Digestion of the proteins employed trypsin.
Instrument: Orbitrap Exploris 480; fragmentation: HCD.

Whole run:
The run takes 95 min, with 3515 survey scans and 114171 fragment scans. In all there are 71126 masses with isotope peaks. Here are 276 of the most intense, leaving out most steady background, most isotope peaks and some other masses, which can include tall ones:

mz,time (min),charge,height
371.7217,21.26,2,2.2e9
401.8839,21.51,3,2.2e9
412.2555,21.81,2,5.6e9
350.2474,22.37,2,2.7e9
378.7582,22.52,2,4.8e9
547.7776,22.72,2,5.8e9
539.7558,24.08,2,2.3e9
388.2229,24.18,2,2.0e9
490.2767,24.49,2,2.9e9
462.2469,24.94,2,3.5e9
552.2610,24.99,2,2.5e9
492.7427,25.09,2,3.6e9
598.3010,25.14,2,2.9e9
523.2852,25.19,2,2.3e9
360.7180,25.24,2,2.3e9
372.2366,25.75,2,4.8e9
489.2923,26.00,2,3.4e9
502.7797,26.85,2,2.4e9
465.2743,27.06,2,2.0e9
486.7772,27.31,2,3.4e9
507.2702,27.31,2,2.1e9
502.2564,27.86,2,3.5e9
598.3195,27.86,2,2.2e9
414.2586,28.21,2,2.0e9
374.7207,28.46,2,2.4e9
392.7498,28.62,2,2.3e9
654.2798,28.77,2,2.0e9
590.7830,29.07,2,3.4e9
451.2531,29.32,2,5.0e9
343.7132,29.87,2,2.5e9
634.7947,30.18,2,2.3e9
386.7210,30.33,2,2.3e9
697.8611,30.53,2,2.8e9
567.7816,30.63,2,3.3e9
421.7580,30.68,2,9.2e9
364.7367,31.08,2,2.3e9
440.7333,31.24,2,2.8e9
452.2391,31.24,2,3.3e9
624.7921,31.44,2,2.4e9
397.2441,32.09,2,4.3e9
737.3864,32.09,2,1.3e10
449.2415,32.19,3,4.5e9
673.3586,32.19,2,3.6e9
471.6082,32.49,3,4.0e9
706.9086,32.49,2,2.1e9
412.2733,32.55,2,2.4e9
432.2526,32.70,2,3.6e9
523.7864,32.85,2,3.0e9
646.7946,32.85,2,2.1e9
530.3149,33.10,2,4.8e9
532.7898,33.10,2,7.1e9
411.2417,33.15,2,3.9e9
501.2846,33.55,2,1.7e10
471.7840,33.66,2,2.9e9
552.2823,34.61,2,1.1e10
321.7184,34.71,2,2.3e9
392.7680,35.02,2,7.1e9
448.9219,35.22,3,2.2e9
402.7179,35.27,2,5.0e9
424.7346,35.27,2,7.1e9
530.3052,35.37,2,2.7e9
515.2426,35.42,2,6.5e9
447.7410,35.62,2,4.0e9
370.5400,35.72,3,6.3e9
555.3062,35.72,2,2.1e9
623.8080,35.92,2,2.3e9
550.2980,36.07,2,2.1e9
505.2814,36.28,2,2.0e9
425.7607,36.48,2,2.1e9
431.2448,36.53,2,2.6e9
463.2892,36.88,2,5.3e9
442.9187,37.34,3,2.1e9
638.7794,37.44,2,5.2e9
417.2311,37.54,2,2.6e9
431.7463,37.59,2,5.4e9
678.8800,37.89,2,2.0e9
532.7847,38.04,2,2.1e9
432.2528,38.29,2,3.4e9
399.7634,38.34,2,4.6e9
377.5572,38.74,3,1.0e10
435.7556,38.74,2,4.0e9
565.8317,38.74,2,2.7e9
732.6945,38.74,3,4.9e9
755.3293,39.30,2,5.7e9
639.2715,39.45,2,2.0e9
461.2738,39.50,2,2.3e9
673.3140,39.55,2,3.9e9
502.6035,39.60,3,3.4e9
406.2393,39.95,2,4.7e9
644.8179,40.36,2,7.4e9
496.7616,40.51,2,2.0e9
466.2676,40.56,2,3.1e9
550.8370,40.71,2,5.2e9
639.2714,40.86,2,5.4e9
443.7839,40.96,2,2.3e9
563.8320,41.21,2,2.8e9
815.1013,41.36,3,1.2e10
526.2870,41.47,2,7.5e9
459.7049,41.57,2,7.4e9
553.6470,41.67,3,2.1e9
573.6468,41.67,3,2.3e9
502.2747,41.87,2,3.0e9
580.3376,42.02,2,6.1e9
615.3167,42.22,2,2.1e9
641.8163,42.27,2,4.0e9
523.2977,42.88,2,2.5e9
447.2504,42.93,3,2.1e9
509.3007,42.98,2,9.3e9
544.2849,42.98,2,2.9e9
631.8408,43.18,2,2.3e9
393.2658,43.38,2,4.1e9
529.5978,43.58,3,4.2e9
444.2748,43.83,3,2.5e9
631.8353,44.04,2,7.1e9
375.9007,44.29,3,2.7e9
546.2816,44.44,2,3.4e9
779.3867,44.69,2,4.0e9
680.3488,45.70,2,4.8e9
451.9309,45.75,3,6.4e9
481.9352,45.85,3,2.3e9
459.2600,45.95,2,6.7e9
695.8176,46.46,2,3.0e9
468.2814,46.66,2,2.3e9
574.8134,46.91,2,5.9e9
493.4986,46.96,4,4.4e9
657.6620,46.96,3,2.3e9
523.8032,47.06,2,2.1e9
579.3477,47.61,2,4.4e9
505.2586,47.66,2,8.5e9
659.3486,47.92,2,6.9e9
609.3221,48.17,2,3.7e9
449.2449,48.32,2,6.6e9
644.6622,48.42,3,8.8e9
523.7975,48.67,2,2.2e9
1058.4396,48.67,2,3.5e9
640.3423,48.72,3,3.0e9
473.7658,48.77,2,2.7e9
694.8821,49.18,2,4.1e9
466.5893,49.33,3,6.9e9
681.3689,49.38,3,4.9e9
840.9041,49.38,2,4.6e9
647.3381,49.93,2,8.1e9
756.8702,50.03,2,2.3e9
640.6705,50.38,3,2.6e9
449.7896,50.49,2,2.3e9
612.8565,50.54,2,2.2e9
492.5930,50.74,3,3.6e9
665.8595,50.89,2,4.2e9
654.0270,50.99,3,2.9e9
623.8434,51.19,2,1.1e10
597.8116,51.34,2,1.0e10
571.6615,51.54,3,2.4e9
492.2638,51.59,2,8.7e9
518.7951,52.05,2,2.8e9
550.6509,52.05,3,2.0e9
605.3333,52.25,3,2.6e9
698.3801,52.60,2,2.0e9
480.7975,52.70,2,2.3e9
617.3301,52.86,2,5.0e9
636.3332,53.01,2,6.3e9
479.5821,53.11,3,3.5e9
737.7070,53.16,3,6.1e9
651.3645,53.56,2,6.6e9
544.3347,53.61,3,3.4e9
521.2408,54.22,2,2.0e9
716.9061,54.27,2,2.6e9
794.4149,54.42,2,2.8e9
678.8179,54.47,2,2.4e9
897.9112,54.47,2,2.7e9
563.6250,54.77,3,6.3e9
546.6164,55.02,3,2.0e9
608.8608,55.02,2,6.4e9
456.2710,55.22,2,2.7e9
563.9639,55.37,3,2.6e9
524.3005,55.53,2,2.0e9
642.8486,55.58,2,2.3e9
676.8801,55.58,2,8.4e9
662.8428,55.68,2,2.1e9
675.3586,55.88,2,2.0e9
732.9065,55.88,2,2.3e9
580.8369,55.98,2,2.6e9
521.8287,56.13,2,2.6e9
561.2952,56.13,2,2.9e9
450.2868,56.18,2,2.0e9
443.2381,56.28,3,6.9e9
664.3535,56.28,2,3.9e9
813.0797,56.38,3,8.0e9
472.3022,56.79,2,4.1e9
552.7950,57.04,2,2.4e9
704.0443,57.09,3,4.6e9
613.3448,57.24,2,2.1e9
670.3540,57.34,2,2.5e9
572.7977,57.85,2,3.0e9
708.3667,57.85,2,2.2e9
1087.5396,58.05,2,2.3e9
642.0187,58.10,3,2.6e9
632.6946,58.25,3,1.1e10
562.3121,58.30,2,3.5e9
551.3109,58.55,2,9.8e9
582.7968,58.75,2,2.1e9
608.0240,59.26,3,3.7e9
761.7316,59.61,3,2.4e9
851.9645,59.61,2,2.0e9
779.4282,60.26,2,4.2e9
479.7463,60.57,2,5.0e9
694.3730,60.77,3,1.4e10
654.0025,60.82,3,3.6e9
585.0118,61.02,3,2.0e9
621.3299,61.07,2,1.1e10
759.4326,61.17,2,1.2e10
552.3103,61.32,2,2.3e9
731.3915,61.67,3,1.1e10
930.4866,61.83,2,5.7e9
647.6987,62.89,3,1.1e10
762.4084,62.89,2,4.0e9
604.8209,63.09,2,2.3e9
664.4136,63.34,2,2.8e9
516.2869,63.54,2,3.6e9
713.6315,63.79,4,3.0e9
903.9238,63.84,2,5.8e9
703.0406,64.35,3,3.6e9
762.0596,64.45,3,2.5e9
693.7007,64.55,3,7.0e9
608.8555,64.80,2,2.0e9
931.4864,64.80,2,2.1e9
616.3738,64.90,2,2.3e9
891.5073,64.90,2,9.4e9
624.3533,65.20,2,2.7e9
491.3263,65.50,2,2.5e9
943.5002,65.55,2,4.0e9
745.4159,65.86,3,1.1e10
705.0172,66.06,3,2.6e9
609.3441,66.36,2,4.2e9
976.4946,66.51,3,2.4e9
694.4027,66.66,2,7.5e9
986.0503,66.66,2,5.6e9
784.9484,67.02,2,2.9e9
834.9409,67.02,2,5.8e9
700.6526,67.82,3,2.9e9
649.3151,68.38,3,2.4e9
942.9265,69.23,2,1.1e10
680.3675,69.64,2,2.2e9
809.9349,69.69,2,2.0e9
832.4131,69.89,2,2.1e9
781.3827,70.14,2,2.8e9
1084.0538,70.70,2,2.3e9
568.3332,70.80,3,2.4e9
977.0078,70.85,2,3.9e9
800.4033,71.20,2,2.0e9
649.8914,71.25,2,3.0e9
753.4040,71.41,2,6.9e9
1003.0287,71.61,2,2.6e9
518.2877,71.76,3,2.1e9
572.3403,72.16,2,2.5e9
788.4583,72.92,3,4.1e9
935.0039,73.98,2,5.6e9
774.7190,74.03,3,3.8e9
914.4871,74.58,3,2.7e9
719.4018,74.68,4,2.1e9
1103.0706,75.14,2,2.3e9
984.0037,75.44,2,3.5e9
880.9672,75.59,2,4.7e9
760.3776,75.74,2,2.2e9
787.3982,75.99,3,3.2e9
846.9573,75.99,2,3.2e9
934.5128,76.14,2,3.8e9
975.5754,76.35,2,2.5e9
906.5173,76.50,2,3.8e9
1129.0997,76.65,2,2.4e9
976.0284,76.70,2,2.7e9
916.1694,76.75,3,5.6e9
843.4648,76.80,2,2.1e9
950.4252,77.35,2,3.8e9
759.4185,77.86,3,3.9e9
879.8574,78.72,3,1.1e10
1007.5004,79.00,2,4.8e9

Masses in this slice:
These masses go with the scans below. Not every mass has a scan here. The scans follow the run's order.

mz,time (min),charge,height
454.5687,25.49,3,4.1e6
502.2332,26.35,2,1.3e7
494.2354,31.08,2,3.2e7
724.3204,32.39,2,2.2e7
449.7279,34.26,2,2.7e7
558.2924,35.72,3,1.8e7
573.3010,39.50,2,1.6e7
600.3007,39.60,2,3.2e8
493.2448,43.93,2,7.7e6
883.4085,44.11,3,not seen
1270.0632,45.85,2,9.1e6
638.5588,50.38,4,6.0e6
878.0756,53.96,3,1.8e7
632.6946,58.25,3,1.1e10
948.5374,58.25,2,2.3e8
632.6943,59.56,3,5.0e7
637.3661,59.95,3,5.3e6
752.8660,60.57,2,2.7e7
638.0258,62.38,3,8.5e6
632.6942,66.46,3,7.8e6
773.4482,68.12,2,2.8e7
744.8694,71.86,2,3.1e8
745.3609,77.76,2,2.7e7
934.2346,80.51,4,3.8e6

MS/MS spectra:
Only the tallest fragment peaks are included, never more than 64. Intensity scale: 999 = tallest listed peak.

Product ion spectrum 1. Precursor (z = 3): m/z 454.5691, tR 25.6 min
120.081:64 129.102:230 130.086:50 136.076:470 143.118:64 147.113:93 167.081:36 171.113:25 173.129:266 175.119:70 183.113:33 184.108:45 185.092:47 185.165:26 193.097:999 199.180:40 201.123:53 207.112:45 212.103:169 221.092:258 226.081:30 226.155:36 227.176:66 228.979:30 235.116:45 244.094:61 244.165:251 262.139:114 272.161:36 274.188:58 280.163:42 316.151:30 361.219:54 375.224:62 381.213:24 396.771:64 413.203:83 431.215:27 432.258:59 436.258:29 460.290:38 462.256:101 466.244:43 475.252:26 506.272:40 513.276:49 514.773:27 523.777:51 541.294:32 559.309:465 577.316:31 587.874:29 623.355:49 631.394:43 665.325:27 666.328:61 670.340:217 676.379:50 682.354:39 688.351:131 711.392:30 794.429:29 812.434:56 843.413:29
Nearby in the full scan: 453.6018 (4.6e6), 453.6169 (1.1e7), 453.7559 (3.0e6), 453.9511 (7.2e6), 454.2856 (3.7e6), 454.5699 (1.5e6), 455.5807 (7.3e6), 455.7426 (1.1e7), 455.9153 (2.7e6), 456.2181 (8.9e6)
Proposed peptide: TVDPHTHNALTR (confidence 90%)
Assigned peaks: {"173.129": "a2", "413.203": "b4", "175.119": "y1", "812.434": "y7", "201.123": "b2", "523.777": "y9++", "466.244": "y8-H2O++", "460.290": "y4", "183.113": "b2-H2O", "316.151": "b3", "711.392": "y6", "794.429": "y7-H2O", "514.773": "y9-H2O++", "475.252": "y8++"}

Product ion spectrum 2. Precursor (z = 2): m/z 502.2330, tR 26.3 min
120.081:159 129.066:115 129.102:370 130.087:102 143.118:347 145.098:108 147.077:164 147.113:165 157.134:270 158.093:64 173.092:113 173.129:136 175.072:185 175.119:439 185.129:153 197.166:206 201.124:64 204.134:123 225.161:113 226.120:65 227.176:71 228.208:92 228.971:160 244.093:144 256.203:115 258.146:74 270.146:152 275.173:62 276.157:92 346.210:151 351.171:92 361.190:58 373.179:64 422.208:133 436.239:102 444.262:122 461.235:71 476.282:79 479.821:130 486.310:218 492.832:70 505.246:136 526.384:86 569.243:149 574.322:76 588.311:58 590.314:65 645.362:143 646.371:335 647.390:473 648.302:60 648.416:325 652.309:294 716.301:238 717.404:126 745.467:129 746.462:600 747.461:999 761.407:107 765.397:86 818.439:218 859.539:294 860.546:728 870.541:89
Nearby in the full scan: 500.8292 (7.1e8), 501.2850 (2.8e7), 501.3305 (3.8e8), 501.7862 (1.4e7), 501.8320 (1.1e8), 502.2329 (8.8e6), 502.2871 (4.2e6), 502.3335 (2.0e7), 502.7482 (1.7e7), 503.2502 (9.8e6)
Proposed peptide: SSLFM[Oxidation]AM[Oxidation]KG (confidence 90%)
Assigned peaks: {"652.309": "y6-CH4SO", "716.301": "y6", "175.072": "b2", "147.077": "a2", "120.081": "Imm-F", "270.146": "b3-H2O", "569.243": "y5", "505.246": "y5-CH4SO", "422.208": "y4", "204.134": "y2", "351.171": "y3", "765.397": "y7-CH4SO"}

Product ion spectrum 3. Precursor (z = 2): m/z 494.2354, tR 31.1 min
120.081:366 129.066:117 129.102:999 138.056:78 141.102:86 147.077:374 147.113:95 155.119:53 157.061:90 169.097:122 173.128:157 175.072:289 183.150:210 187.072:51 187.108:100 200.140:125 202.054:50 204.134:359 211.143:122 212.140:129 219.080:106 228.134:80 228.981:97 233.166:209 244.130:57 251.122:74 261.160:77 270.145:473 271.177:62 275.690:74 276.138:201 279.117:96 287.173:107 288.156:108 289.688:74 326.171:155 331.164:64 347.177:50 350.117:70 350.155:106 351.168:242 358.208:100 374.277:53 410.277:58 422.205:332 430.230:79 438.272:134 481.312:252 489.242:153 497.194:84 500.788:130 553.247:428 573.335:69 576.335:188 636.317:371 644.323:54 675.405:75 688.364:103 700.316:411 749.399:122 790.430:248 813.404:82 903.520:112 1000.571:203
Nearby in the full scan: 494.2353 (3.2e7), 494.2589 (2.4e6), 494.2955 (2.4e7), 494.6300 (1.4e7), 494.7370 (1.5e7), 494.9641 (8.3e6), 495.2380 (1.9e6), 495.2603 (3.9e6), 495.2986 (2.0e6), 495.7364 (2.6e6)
Relative to scan 2, the neutral mass is about 16.00 Da lighter. The peaks in common include that scan's b2, y2, y3 and y4. Shifted by that mass: that scan's y5 to 553.247, y6 to 700.316.
Proposed peptide: SSLFMAM[Oxidation]KG (confidence 99%)
Assigned peaks: {"270.145": "b3-H2O", "553.247": "y5", "700.316": "y6", "147.077": "a2", "636.317": "y6-CH4SO", "120.081": "Imm-F", "204.134": "y2", "422.205": "y4", "175.072": "b2", "351.168": "y3", "749.399": "y7-CH4SO", "288.156": "b3", "287.173": "y3-CH4SO", "350.155": "FMA internal", "187.108": "y2-NH3", "358.208": "y4-CH4SO", "157.061": "b2-H2O", "813.404": "y7", "347.177": "AM[Oxidation]K internal"}
Likely interfering peptide: AKAPLPLDVSDKVK (3+), giving y1 147.113, b2 200.140, b3 271.177, y3 374.277, b5 481.312, y5 576.335, y6 675.405, y7 790.430, y8 903.520, y9 1000.571

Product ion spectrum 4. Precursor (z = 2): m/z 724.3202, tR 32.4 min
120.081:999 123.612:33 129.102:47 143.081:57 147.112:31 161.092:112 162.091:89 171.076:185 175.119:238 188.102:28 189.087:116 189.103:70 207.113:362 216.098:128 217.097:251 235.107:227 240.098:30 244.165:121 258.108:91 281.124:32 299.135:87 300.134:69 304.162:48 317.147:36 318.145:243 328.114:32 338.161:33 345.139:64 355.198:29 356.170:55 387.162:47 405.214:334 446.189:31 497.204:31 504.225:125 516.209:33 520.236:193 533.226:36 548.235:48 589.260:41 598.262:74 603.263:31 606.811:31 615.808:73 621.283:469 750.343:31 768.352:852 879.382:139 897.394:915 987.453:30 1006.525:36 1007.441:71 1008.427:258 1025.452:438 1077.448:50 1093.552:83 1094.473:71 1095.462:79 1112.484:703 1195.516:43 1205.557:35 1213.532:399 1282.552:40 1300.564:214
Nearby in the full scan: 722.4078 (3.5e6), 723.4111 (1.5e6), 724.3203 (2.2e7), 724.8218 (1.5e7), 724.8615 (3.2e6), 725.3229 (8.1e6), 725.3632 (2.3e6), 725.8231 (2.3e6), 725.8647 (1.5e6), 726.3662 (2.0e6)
Proposed peptide: FSTSQEFTDTER (confidence 99%)
Assigned peaks: {"120.081": "Imm-F", "897.394": "y7", "768.352": "y6", "1112.484": "y9", "621.283": "y5", "1025.452": "y8", "1213.532": "y10", "207.113": "a2", "1008.427": "y8-NH3", "217.097": "b2-H2O", "318.145": "b3-H2O", "175.119": "y1", "235.107": "b2", "1300.564": "y11", "520.236": "y4", "171.076": "ST-H2O internal", "879.382": "y7-H2O", "216.098": "SQ internal", "504.225": "y8-H2O++", "189.087": "ST internal", "161.092": "ST-CO internal", "258.108": "QE internal", "299.135": "TSQ-H2O internal", "1095.462": "y9-NH3", "598.262": "y10-H2O++", "1007.441": "y8-H2O", "1094.473": "y9-H2O", "345.139": "SQE internal", "304.162": "y2", "548.235": "y9-NH3++", "1195.516": "y10-H2O", "1282.552": "y11-H2O", "317.147": "TSQ internal", "446.189": "TSQE internal", "750.343": "y6-H2O", "240.098": "QE-H2O internal", "188.102": "SQ-CO internal"}

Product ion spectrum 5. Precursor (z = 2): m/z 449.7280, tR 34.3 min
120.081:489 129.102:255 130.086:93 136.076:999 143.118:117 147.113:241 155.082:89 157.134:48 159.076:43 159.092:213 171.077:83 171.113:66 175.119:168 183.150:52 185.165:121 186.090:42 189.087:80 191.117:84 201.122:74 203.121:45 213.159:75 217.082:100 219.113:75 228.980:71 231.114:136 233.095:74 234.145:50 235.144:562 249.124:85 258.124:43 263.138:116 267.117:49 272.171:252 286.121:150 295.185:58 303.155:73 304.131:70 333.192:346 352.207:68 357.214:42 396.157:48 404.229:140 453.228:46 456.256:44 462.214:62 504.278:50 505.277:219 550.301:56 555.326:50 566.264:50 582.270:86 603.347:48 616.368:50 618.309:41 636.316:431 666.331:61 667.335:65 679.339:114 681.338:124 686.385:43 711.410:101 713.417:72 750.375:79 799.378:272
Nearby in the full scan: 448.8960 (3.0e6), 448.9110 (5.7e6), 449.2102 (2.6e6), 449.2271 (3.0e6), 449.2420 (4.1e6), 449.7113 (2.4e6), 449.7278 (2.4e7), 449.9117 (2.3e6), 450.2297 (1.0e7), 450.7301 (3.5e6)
Proposed peptide: VYMTAWK (confidence 99%)
Assigned peaks: {"136.076": "Imm-Y", "235.144": "a2", "636.316": "y5", "333.192": "y2", "799.378": "y6", "129.102": "y1-H2O", "147.113": "y1", "505.277": "y4", "159.092": "Imm-W", "286.121": "MTA-H2O internal", "404.229": "y3", "263.138": "b2", "130.086": "y1-NH3", "233.095": "MT internal", "304.131": "MTA internal", "566.264": "b5", "396.157": "YMT internal", "258.124": "AW internal", "618.309": "y5-H2O"}

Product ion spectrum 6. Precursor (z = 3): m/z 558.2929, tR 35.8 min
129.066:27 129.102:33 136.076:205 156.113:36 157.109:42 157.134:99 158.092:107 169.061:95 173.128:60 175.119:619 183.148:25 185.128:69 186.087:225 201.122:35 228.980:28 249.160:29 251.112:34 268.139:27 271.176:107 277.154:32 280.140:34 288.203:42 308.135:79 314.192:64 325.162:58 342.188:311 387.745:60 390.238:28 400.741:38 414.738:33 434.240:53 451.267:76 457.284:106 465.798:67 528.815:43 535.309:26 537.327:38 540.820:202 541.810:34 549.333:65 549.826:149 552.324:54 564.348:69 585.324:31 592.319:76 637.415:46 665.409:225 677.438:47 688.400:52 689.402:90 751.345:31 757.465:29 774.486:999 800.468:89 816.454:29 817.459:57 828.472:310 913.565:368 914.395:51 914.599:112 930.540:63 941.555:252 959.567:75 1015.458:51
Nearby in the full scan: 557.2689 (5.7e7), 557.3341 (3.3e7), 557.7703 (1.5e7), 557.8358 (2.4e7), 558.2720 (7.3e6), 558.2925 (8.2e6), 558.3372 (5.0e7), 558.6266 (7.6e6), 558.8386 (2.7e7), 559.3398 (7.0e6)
Proposed peptide: no reliable match

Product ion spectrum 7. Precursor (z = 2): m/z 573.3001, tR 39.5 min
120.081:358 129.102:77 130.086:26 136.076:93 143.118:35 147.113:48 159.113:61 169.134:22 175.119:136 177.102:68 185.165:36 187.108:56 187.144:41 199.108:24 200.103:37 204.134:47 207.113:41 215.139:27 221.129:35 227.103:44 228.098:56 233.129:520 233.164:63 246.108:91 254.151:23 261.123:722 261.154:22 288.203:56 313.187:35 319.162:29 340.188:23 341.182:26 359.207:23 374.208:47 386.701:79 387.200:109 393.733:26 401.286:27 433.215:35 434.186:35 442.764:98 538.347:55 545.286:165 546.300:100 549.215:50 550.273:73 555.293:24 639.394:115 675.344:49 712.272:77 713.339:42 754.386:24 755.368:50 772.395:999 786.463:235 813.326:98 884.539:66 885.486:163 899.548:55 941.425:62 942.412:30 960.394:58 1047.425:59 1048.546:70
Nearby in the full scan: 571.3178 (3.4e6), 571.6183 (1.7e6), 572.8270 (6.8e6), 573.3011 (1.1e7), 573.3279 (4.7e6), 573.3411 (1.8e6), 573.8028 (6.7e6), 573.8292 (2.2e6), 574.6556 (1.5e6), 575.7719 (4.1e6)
Proposed peptide: PYIPEISGNR (confidence 99%)
Assigned peaks: {"772.395": "y7", "261.123": "b2", "233.129": "a2", "885.486": "y8", "175.119": "y1", "546.300": "y5", "136.076": "Imm-Y", "386.701": "y7++", "1048.546": "y9", "755.368": "y7-NH3", "675.344": "y6", "374.208": "b3", "227.103": "PE internal", "433.215": "y4", "754.386": "y7-H2O", "199.108": "PE-CO internal", "340.188": "IPE internal"}

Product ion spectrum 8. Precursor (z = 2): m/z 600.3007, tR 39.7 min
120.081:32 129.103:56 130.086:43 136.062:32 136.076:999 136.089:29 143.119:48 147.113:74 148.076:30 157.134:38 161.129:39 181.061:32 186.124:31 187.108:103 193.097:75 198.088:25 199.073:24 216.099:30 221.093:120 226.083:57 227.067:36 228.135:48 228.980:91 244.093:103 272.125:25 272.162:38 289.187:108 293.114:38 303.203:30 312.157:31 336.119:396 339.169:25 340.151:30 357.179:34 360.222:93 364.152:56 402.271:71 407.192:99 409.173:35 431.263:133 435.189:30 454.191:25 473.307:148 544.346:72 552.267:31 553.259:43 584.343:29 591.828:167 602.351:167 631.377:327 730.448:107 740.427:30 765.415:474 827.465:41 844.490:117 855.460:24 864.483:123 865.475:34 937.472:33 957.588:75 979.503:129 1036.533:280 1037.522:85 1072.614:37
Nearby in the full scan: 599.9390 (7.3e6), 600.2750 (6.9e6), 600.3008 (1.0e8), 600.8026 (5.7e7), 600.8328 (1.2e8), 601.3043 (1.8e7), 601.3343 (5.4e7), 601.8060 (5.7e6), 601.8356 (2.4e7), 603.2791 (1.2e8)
Proposed peptide: unknown

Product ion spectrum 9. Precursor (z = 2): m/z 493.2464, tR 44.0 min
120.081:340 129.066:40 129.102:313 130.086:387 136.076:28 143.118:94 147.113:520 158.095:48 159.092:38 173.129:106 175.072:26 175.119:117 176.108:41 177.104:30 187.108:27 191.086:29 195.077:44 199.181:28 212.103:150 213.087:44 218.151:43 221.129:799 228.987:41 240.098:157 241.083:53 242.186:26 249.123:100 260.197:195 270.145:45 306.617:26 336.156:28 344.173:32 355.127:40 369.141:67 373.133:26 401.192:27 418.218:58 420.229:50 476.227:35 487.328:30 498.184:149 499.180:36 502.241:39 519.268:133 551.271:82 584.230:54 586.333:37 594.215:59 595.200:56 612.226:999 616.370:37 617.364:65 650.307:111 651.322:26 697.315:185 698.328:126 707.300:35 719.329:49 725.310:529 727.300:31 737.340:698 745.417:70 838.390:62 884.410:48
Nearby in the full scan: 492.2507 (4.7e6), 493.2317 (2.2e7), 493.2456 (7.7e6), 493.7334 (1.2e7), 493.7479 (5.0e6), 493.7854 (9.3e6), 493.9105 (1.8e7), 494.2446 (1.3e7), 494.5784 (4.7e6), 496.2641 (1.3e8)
Proposed peptide: SSLFMAMK[Methyl]G (confidence 40%); anything else (confidence 60%)
Assigned peaks: {"120.081": "Imm-F", "551.271": "y5", "420.229": "y4", "270.145": "b3-H2O", "218.151": "y2", "175.072": "b2"}

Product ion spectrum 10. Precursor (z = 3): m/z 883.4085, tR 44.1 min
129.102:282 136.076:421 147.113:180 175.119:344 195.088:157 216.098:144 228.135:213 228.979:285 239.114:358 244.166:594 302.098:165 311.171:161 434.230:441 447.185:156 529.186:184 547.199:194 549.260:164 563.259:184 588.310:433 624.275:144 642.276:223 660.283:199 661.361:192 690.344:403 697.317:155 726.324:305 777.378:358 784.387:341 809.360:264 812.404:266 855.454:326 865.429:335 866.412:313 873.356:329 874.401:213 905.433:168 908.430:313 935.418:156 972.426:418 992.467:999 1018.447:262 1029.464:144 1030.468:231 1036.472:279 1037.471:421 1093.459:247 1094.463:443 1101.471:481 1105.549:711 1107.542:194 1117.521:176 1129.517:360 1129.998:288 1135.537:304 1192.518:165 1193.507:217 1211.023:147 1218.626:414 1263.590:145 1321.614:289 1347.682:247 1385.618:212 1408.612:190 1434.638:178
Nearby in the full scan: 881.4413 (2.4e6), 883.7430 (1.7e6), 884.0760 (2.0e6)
Proposed peptide: THPLQDQDTVQGNLEVM[Oxidation]YEMQR (confidence 99%)
Assigned peaks: {"1101.471": "y8", "136.076": "Imm-Y", "1037.471": "y8-CH4SO", "972.426": "y7", "239.114": "b2", "175.119": "y1", "873.356": "y6", "908.430": "y7-CH4SO", "726.324": "y5", "1135.537": "b10", "1321.614": "y11-CH4SO", "1036.472": "b9", "809.360": "y6-CH4SO", "1385.618": "y11", "1107.542": "a10", "563.259": "y4", "1117.521": "b10-H2O", "935.418": "b8", "697.317": "PLQDQD internal", "1263.590": "b11"}

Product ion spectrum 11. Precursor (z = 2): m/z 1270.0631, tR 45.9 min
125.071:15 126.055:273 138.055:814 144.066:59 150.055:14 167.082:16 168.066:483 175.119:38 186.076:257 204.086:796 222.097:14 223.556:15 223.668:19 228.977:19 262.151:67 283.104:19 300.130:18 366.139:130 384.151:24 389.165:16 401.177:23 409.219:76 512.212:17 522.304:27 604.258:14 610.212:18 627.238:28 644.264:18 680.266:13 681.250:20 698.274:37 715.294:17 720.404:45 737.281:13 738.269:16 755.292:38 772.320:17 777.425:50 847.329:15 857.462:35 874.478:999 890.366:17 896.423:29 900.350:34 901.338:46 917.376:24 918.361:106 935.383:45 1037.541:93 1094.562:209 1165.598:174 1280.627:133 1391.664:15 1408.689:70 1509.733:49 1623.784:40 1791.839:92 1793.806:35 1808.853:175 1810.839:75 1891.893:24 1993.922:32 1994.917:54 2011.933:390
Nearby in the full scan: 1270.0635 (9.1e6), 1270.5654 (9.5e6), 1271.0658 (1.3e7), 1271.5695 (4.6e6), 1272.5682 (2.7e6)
Proposed peptide: AN[Glycan:HexNAc2Hex2]NTQDAGYPGPTLFSR (confidence 90%)
Assigned peaks: {"874.478": "y8", "138.055": "ox HexNAc fragment", "204.086": "ox HexNAc", "168.066": "ox HexNAc-2H2O", "2011.933": "Y1", "186.076": "ox HexNAc-H2O", "1094.562": "y10", "1808.853": "Y0", "1165.598": "y11", "1280.627": "y12", "366.139": "ox HexHexNAc", "918.361": "b9-NH3", "1037.541": "y9", "409.219": "y3", "1408.689": "y13", "262.151": "y2", "144.066": "ox HexNAc fragment", "777.425": "y7", "1509.733": "y14", "720.404": "y6", "935.383": "b9", "1623.784": "y15", "755.292": "b8-NH3", "175.119": "y1", "698.274": "b7-NH3", "627.238": "b6-NH3", "522.304": "y4", "917.376": "b9-H2O", "384.151": "b4-NH3", "401.177": "b4", "283.104": "b3-NH3", "644.264": "b6", "300.130": "b3", "512.212": "b5-NH3", "715.294": "b7", "772.320": "b8", "1391.664": "y13-NH3"}

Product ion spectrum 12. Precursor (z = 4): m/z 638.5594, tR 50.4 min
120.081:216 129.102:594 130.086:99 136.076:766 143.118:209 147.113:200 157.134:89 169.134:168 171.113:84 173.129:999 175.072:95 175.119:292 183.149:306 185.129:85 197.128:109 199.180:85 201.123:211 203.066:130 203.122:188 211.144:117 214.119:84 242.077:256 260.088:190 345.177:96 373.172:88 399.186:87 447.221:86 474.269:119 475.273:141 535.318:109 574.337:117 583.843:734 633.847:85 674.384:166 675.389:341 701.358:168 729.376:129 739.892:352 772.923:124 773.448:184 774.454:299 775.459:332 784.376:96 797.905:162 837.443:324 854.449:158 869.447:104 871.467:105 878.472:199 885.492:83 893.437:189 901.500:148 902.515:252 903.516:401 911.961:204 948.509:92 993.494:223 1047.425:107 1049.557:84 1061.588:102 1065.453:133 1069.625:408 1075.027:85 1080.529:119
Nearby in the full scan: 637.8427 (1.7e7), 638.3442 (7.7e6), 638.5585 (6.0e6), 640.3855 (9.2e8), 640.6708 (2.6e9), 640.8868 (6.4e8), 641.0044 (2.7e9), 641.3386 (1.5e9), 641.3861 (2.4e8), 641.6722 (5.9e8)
Proposed peptide: no reliable match
Several fragments fit a peptide of similar m/z: DSGLQVTVGLER (2+), giving y1 175.119, b2 203.066, b3 260.088, b4 373.172, y4 474.269, y6 674.384, y7 773.448

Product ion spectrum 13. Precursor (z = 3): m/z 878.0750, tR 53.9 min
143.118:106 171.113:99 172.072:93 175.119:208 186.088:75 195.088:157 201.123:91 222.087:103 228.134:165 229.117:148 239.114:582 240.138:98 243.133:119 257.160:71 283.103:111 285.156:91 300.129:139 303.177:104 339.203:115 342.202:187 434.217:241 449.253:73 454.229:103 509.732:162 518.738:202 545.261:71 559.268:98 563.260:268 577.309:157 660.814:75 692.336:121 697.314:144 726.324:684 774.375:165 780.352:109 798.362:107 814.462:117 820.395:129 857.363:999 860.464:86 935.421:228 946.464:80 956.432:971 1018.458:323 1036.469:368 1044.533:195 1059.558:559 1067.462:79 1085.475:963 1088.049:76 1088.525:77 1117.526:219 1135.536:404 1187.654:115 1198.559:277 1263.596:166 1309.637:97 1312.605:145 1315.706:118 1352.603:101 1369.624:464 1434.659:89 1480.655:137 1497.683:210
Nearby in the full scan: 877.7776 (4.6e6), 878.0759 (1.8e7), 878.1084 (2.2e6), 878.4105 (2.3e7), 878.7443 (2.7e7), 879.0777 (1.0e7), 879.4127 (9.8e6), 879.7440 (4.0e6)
Relative to scan 10, this peptide measures about 16.00 Da lighter. Recurring here: that scan's b2, b8, b9, b10, b11, y1, y4 and y5. Shifted by that mass: that scan's y6 to 857.363, y7 to 956.432, y8 to 1085.475, y11 to 1369.624.
Proposed peptide: THPLQDQDTVQGNLEVMYEMQR (confidence 99%)
Assigned peaks: {"857.363": "y6", "956.432": "y7", "1085.475": "y8", "726.324": "y5", "239.114": "b2", "1369.624": "y11", "1135.536": "b10", "1036.469": "b9", "1018.458": "b9-H2O", "1198.559": "y9", "563.260": "y4", "434.217": "y3", "935.421": "b8", "1117.526": "b10-H2O", "1497.683": "y12", "175.119": "y1", "518.738": "b9++", "342.202": "LEV internal", "1263.596": "b11", "774.375": "b14++", "228.134": "VQ internal", "509.732": "b9-H2O++", "577.309": "b5", "229.117": "EV internal", "1312.605": "y10", "697.314": "PLQDQD internal", "300.129": "QGN internal", "1480.655": "y12-NH3", "820.395": "b7", "692.336": "b6", "243.133": "LE internal", "339.203": "PLQ internal", "303.177": "y2", "454.229": "PLQD internal", "1352.603": "y11-NH3", "559.268": "b10-H2O++", "172.072": "GN internal", "285.156": "VQG internal", "201.123": "TV internal", "1434.659": "b13", "1067.462": "y8-H2O", "660.814": "b12++", "186.088": "QG internal", "449.253": "b4"}

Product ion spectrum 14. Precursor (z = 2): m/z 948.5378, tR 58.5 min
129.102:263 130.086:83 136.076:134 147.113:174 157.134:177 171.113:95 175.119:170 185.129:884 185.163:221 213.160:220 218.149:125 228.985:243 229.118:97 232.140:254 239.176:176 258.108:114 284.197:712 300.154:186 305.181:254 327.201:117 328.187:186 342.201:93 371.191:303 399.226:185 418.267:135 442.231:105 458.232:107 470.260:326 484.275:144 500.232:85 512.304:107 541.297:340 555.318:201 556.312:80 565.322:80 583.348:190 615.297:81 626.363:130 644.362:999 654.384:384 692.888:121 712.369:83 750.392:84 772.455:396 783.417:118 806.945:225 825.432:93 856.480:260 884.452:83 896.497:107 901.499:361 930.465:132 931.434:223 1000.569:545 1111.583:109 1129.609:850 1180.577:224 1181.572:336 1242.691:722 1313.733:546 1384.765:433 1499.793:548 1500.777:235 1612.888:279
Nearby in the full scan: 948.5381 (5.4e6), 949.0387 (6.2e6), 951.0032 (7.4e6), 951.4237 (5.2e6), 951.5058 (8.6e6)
Proposed peptide: IAVLDAALEVEKPEISAK (confidence 99%)
Assigned peaks: {"644.362": "y6", "185.129": "b2", "1129.609": "y10", "1242.691": "y11", "284.197": "b3", "1499.793": "y14", "1313.733": "y12", "1000.569": "y9", "1384.765": "y13", "772.455": "y7", "654.384": "b7", "901.499": "y8", "371.191": "LDAA internal", "1612.888": "y15", "129.102": "y1-H2O", "856.480": "y16++", "305.181": "y3", "806.945": "y15++", "185.163": "VL-CO internal", "213.160": "VL internal", "583.348": "b6", "328.187": "VLD internal", "300.154": "LDA internal", "399.226": "AVLD internal", "157.134": "a2", "147.113": "y1", "418.267": "y4", "218.149": "y2", "692.888": "y13++", "258.108": "DAA internal", "512.304": "b5", "229.118": "LD internal", "171.113": "AV internal", "342.201": "LEV internal", "130.086": "y1-NH3"}

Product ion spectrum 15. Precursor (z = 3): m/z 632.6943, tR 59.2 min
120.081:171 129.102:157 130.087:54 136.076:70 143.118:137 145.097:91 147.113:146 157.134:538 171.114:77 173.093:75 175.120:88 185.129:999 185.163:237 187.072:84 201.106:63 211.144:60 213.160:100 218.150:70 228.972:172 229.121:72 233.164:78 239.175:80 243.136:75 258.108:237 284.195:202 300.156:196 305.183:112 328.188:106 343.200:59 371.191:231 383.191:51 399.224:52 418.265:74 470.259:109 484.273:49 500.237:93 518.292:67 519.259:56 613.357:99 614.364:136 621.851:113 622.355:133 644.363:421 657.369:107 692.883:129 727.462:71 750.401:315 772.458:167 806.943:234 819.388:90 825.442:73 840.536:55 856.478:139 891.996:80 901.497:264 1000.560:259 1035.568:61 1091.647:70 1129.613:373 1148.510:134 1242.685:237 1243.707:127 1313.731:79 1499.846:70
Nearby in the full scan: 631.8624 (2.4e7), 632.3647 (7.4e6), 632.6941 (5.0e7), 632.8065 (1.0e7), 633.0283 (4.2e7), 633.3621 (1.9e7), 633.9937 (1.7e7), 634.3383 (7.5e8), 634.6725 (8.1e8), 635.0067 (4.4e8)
The same neutral mass as scan 14, at another charge. Shared peaks include that scan's y8, y9, y10, y11, y12, y13++, y15++ and y16++.
Proposed peptide: IAVLDAALEVEKPEISAK (confidence 99%)
Assigned peaks: {"185.129": "b2", "157.134": "a2", "644.363": "y6", "1129.613": "y10", "750.401": "y14++", "901.497": "y8", "1000.560": "y9", "185.163": "VL-CO internal", "258.108": "DAA internal", "1242.685": "y11", "806.943": "y15++", "371.191": "LDAA internal", "284.195": "b3", "300.156": "LDA internal", "772.458": "y7", "129.102": "y1-H2O", "147.113": "y1", "856.478": "y16++", "143.118": "AV-CO internal", "622.355": "y11++ isotope", "692.883": "y13++", "621.851": "y11++", "305.183": "y3", "657.369": "y12++", "328.188": "VLD internal", "213.160": "VL internal", "187.072": "DA internal", "891.996": "y17++", "1313.731": "y12", "171.114": "AV internal", "243.136": "LE internal", "418.265": "y4", "218.150": "y2", "130.087": "y1-NH3", "399.224": "AVLD internal"}

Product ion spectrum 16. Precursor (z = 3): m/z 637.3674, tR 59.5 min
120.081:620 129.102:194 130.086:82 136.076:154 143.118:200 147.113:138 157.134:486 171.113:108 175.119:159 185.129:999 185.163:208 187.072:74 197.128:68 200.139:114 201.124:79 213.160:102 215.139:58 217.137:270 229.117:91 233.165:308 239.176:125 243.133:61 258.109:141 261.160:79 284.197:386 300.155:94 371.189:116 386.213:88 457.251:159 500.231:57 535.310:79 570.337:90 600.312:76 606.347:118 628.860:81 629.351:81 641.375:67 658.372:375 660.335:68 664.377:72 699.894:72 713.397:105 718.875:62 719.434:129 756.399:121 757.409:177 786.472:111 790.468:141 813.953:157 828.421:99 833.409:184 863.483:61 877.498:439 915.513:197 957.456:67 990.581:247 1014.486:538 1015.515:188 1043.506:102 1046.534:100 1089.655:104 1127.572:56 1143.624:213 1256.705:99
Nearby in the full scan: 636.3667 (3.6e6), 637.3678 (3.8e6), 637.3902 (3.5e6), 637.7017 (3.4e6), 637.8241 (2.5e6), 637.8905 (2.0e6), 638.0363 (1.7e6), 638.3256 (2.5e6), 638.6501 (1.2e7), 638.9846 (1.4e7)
Compared with scan 15, the neutral mass is about 14.02 Da heavier. Shared peaks include scan 15's b2, b3 and y1. Moved by the same mass: that scan's y6 to 658.372, y7 to 786.472, y8 to 915.513, y10 to 1143.624, y11 to 1256.705.
Proposed peptide: IAVLDAALEVEKPE[Methyl]ISAK (confidence 85%); anything else (confidence 15%)
Assigned peaks: {"185.129": "b2", "157.134": "a2", "284.197": "b3", "658.372": "y6", "1143.624": "y10", "915.513": "y8", "129.102": "y1-H2O", "757.409": "y14++", "813.953": "y15++", "258.109": "DAA internal", "147.113": "y1", "371.189": "LDAA internal", "200.139": "y2-H2O", "786.472": "y7", "1256.705": "y11", "300.155": "LDA internal", "130.086": "y1-NH3", "628.860": "y11++", "201.124": "y2-NH3", "699.894": "y13++", "664.377": "y12++", "863.483": "y16++"}

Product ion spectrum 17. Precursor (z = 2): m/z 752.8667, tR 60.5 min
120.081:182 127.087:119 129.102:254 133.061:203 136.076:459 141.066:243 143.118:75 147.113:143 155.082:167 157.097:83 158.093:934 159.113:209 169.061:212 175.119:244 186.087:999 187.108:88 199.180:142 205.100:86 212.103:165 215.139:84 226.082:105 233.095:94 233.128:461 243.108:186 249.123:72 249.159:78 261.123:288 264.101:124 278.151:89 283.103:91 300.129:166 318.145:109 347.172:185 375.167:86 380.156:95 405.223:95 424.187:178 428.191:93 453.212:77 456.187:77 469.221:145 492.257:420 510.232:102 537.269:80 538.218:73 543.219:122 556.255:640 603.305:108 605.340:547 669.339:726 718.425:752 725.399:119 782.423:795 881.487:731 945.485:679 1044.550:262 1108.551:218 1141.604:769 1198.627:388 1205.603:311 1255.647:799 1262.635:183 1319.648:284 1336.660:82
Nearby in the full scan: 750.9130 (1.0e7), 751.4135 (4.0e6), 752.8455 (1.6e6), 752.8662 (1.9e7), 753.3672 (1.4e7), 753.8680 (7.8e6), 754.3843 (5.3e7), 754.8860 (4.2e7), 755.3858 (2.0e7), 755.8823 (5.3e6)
Proposed peptide: NAGGPYYLLSFM[Oxidation]R (confidence 99%)
Assigned peaks: {"186.087": "b2", "158.093": "a2", "1255.647": "y11-CH4SO", "782.423": "y6", "1141.604": "y9-CH4SO", "718.425": "y6-CH4SO", "881.487": "y7-CH4SO", "669.339": "y5", "945.485": "y7", "556.255": "y4", "605.340": "y5-CH4SO", "233.128": "PY-CO internal", "136.076": "Imm-Y", "492.257": "y4-CH4SO", "1198.627": "y10-CH4SO", "1205.603": "y9", "261.123": "PY internal", "1319.648": "y11", "1044.550": "y8-CH4SO", "175.119": "y1", "1108.551": "y8", "169.061": "b2-NH3", "243.108": "b3", "1262.635": "y10", "120.081": "Imm-F", "424.187": "PYY internal", "155.082": "GP internal", "300.129": "b4", "212.103": "GGP internal", "469.221": "y3", "543.219": "b6-NH3", "127.087": "GP-CO internal", "318.145": "GPY internal", "603.305": "y9++", "226.082": "b3-NH3", "405.223": "y3-CH4SO", "380.156": "b5-NH3", "283.103": "b4-NH3", "375.167": "GGPY internal", "537.269": "PYYL internal"}

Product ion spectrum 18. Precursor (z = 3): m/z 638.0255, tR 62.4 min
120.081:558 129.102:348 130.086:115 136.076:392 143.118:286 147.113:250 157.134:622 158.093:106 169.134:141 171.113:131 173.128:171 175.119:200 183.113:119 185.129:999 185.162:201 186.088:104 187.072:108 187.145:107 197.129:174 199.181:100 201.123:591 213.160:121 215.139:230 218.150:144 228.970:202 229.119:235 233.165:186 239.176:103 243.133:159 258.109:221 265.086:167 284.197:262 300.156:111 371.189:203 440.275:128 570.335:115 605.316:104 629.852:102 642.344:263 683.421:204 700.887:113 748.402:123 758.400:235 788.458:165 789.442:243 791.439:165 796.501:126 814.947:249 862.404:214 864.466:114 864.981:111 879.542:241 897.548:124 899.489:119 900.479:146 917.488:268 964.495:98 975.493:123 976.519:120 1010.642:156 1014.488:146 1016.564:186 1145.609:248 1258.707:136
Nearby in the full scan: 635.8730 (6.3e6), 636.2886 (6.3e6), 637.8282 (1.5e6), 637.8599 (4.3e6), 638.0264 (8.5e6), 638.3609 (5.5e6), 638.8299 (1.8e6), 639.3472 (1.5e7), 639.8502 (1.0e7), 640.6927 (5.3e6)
Relative to scan 15, the neutral mass is about 15.99 Da heavier. Shared peaks include scan 15's b2, b3, y1 and y2. Shifted by that mass: that scan's y7 to 788.458, y8 to 917.488, y9 to 1016.564, y10 to 1145.609, y11 to 1258.707.
Proposed peptide: IAVLDAALEVEKP[Oxidation]EISAK (confidence 70%); anything else (confidence 30%)
Assigned peaks: {"185.129": "b2", "157.134": "a2", "201.123": "y2-NH3", "129.102": "y1-H2O", "143.118": "AV-CO internal", "917.488": "y8", "642.344": "y6-H2O", "284.197": "b3", "147.113": "y1", "814.947": "y15++", "1145.609": "y10", "229.119": "LD internal", "758.400": "y14++", "215.139": "LE-CO internal", "258.109": "DAA internal", "1016.564": "y9", "788.458": "y7", "243.133": "LE internal", "900.479": "y8-NH3", "218.150": "y2", "1258.707": "y11", "171.113": "AV internal", "213.160": "VL internal", "899.489": "y8-H2O", "130.086": "y1-NH3", "864.466": "y16++", "700.887": "y13++", "300.156": "LDA internal", "187.072": "DA internal", "629.852": "y11++"}

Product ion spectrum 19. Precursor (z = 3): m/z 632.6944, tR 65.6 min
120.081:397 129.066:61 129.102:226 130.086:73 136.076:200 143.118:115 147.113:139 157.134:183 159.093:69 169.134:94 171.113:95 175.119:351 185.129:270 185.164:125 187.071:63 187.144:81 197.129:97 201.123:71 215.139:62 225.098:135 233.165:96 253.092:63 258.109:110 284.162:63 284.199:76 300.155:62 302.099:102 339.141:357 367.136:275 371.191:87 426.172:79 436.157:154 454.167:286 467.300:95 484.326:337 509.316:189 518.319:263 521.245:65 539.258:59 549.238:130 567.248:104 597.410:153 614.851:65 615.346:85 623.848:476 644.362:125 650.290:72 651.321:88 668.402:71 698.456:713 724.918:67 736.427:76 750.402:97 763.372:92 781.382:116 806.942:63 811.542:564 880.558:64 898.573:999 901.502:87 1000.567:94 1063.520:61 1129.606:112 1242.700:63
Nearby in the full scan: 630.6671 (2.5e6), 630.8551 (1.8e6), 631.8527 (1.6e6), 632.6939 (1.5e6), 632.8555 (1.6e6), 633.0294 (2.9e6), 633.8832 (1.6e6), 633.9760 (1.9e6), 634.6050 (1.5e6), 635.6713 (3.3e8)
The same precursor as scan 15, but 6 min later. Shared peaks include scan 15's y1, y6, y8, y9, y10, y11, y14++ and y15++.
Proposed peptide: IAVLDAALEVEKPEISAK (confidence 90%)
Assigned peaks: {"185.129": "b2", "129.102": "y1-H2O", "157.134": "a2", "147.113": "y1", "644.362": "y6", "1129.606": "y10", "750.402": "y14++", "1000.567": "y9", "901.502": "y8", "284.199": "b3", "130.086": "y1-NH3", "201.123": "y2-NH3", "806.942": "y15++", "1242.700": "y11"}

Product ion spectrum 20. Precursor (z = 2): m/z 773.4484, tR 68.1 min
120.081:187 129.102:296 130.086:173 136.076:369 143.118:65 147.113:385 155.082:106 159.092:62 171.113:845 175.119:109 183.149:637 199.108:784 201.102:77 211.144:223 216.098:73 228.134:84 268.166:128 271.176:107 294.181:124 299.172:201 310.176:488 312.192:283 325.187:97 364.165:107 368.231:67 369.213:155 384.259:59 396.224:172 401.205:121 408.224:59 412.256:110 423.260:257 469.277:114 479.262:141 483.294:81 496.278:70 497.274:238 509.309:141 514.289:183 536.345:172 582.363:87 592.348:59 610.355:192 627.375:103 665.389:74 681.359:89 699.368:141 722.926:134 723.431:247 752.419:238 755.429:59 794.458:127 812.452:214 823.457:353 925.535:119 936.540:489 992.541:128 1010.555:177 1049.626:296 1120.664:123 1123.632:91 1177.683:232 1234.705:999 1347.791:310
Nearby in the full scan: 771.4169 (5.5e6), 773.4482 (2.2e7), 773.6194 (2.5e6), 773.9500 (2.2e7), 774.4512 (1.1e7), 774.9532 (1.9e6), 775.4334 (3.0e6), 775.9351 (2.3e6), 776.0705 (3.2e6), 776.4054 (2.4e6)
Proposed peptide: TPIGGALLASEILYK (confidence 99%)
Assigned peaks: {"1234.705": "y12", "171.113": "a2", "199.108": "b2", "183.149": "PI-CO internal", "936.540": "y8", "310.176": "y2", "147.113": "y1", "136.076": "Imm-Y", "823.457": "y7", "1347.791": "y13", "129.102": "y1-H2O", "1049.626": "y9", "312.192": "b3", "423.260": "y3", "497.274": "b6", "752.419": "y6", "1177.683": "y11", "211.144": "PI internal", "299.172": "IGGA internal", "610.355": "b7", "1010.555": "b11", "130.086": "y1-NH3", "396.224": "PIGGA internal", "536.345": "y4", "369.213": "b4", "509.309": "PIGGAL internal", "479.262": "b6-H2O", "722.926": "y14++", "268.166": "PIG internal", "992.541": "b11-H2O", "294.181": "b3-H2O", "1120.664": "y10", "401.205": "LASE internal", "469.277": "a6", "325.187": "PIGG internal", "1123.632": "b12", "582.363": "a7", "228.134": "IGG internal", "665.389": "y5", "592.348": "b7-H2O", "408.224": "b5-H2O"}

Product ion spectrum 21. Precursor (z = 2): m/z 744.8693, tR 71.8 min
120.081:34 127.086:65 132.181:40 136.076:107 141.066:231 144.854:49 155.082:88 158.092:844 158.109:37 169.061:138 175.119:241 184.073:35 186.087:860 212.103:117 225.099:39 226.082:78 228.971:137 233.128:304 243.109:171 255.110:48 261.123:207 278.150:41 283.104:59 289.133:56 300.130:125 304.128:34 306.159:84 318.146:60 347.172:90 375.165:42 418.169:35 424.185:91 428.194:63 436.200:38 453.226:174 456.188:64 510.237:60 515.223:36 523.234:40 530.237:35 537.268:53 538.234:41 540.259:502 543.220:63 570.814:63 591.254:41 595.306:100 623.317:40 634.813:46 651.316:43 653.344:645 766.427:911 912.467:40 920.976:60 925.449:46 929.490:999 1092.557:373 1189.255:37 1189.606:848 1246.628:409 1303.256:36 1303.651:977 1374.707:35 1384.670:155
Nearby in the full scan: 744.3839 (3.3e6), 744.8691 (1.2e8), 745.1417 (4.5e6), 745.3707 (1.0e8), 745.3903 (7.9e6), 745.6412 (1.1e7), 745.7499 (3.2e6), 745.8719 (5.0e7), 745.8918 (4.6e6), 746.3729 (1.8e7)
Compared with scan 17, the neutral mass is about 15.99 Da lighter. The peaks in common include scan 17's b2, b3, b4 and y1. Shifted by that mass: that scan's y3 to 453.226, y4 to 540.259, y5 to 653.344, y6 to 766.427, y7 to 929.490.
Proposed peptide: NAGGPYYLLSFMR (confidence 99%)
Assigned peaks: {"929.490": "y7", "1303.651": "y11", "766.427": "y6", "186.087": "b2", "1189.606": "y9", "158.092": "a2", "653.344": "y5", "540.259": "y4", "1246.628": "y10", "1092.557": "y8", "233.128": "PY-CO internal", "175.119": "y1", "261.123": "PY internal", "453.226": "y3", "243.109": "b3", "169.061": "b2-NH3", "300.130": "b4", "212.103": "GGP internal", "136.076": "Imm-Y", "595.306": "y9++", "424.185": "PYY internal", "155.082": "GP internal", "306.159": "y2", "226.082": "b3-NH3", "127.086": "GP-CO internal", "543.220": "b6-NH3", "318.146": "GPY internal", "283.104": "b4-NH3", "289.133": "y2-NH3", "537.268": "PYYL internal", "375.165": "GGPY internal", "523.234": "y4-NH3", "912.467": "y7-NH3", "225.099": "b3-H2O", "436.200": "y3-NH3", "120.081": "Imm-F"}

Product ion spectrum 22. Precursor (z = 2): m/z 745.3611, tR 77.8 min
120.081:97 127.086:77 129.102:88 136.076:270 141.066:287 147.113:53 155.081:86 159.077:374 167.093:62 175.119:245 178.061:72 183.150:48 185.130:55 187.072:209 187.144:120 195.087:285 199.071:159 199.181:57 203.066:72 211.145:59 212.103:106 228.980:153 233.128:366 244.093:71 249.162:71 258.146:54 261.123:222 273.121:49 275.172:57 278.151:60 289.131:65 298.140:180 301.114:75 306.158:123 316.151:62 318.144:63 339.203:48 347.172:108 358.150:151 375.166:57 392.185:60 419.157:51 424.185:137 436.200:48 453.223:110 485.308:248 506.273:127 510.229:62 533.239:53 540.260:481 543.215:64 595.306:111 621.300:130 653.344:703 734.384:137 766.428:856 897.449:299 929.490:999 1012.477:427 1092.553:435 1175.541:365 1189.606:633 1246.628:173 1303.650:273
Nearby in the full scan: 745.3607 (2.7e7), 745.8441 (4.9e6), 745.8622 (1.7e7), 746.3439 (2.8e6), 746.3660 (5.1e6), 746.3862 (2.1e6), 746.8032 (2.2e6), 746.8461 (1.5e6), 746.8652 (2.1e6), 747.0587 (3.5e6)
Compared with scan 21, the neutral mass is about 0.98 Da heavier. The peaks in common include that scan's y5, y6, y7, y8, y9, y9++, y10 and y11. Shifted by that mass: that scan's b2 to 187.072, b3 to 244.093, b4 to 301.114.
Proposed peptide: N[Deamidated]AGGPYYLLSFMR (confidence 98%)
Assigned peaks: {"929.490": "y7", "766.428": "y6", "653.344": "y5", "1189.606": "y9", "540.260": "y4", "1092.553": "y8", "159.077": "a2", "233.128": "PY-CO internal", "1303.650": "y11", "136.076": "Imm-Y", "175.119": "y1", "261.123": "PY internal", "187.072": "b2", "1246.628": "y10", "424.185": "PYY internal", "306.158": "y2", "595.306": "y9++", "453.223": "y3", "212.103": "GGP internal", "120.081": "Imm-F", "155.081": "GP internal", "127.086": "GP-CO internal", "301.114": "b4", "244.093": "b3", "289.131": "y2-NH3", "543.215": "b6-H2O", "318.144": "GPY internal", "375.166": "GGPY internal", "273.121": "a4", "436.200": "y3-NH3"}

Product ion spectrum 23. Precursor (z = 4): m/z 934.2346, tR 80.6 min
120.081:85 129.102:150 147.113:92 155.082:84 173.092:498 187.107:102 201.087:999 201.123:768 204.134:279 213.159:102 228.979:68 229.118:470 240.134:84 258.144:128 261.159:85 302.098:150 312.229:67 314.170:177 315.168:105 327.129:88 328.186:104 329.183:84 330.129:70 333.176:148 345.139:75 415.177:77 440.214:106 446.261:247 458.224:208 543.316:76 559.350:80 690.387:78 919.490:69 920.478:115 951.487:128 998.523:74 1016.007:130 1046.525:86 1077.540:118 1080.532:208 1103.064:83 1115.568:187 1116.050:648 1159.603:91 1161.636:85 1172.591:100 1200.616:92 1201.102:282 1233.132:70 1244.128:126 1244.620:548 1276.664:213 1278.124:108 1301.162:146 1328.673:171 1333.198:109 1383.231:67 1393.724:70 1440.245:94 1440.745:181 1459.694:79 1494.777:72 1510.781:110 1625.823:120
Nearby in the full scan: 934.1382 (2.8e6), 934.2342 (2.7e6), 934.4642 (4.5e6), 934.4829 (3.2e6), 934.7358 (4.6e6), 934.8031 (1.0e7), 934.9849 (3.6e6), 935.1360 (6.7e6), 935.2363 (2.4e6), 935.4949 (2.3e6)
Proposed peptide: DLLGEDVIDVLSFLLDNKTELTDEEMANKLNVK (confidence 90%)
Assigned peaks: {"201.123": "a2", "229.118": "b2", "1276.664": "y22++", "1115.568": "b20++", "1440.745": "y25++ isotope", "302.098": "GED internal", "129.102": "y1-H2O", "1333.198": "y23++", "328.186": "DVI internal", "1440.245": "y25++", "147.113": "y1", "1159.603": "y20++", "1046.525": "y18++", "120.081": "Imm-F", "1103.064": "y19++", "1233.132": "y21++"}
Likely interfering peptide: AEISGIAEEYLDSFDKITQMILEGK (3+), giving b2 201.087, y2 204.134, b3 314.170, y3 333.176, y4 446.261, b5 458.224, y5 559.350, y6 690.387, y8 919.490

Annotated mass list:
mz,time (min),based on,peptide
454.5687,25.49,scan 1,TVDPHTHNALTR
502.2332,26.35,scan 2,SSLFM[Oxidation]AM[Oxidation]KG
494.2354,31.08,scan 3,SSLFMAM[Oxidation]KG
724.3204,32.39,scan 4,FSTSQEFTDTER
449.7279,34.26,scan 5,VYMTAWK
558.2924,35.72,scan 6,unlabelled
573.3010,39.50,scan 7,PYIPEISGNR
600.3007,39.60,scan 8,unlabelled
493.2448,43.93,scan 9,SSLFMAMK[Methyl]G (only a guess)
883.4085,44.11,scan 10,THPLQDQDTVQGNLEVM[Oxidation]YEMQR
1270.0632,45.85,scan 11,AN[Glycan:HexNAc2Hex2]NTQDAGYPGPTLFSR
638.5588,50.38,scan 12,unlabelled
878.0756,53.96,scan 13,THPLQDQDTVQGNLEVMYEMQR
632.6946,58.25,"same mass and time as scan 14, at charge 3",IAVLDAALEVEKPEISAK
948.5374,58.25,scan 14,IAVLDAALEVEKPEISAK
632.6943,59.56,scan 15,IAVLDAALEVEKPEISAK
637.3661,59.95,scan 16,IAVLDAALEVEKPE[Methyl]ISAK
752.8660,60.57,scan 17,NAGGPYYLLSFM[Oxidation]R
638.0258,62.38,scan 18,IAVLDAALEVEKP[Oxidation]EISAK (uncertain)
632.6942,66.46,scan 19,IAVLDAALEVEKPEISAK
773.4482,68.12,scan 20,TPIGGALLASEILYK
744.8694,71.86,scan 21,NAGGPYYLLSFMR
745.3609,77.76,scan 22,N[Deamidated]AGGPYYLLSFMR
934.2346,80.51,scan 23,DLLGEDVIDVLSFLLDNKTELTDEEMANKLNVK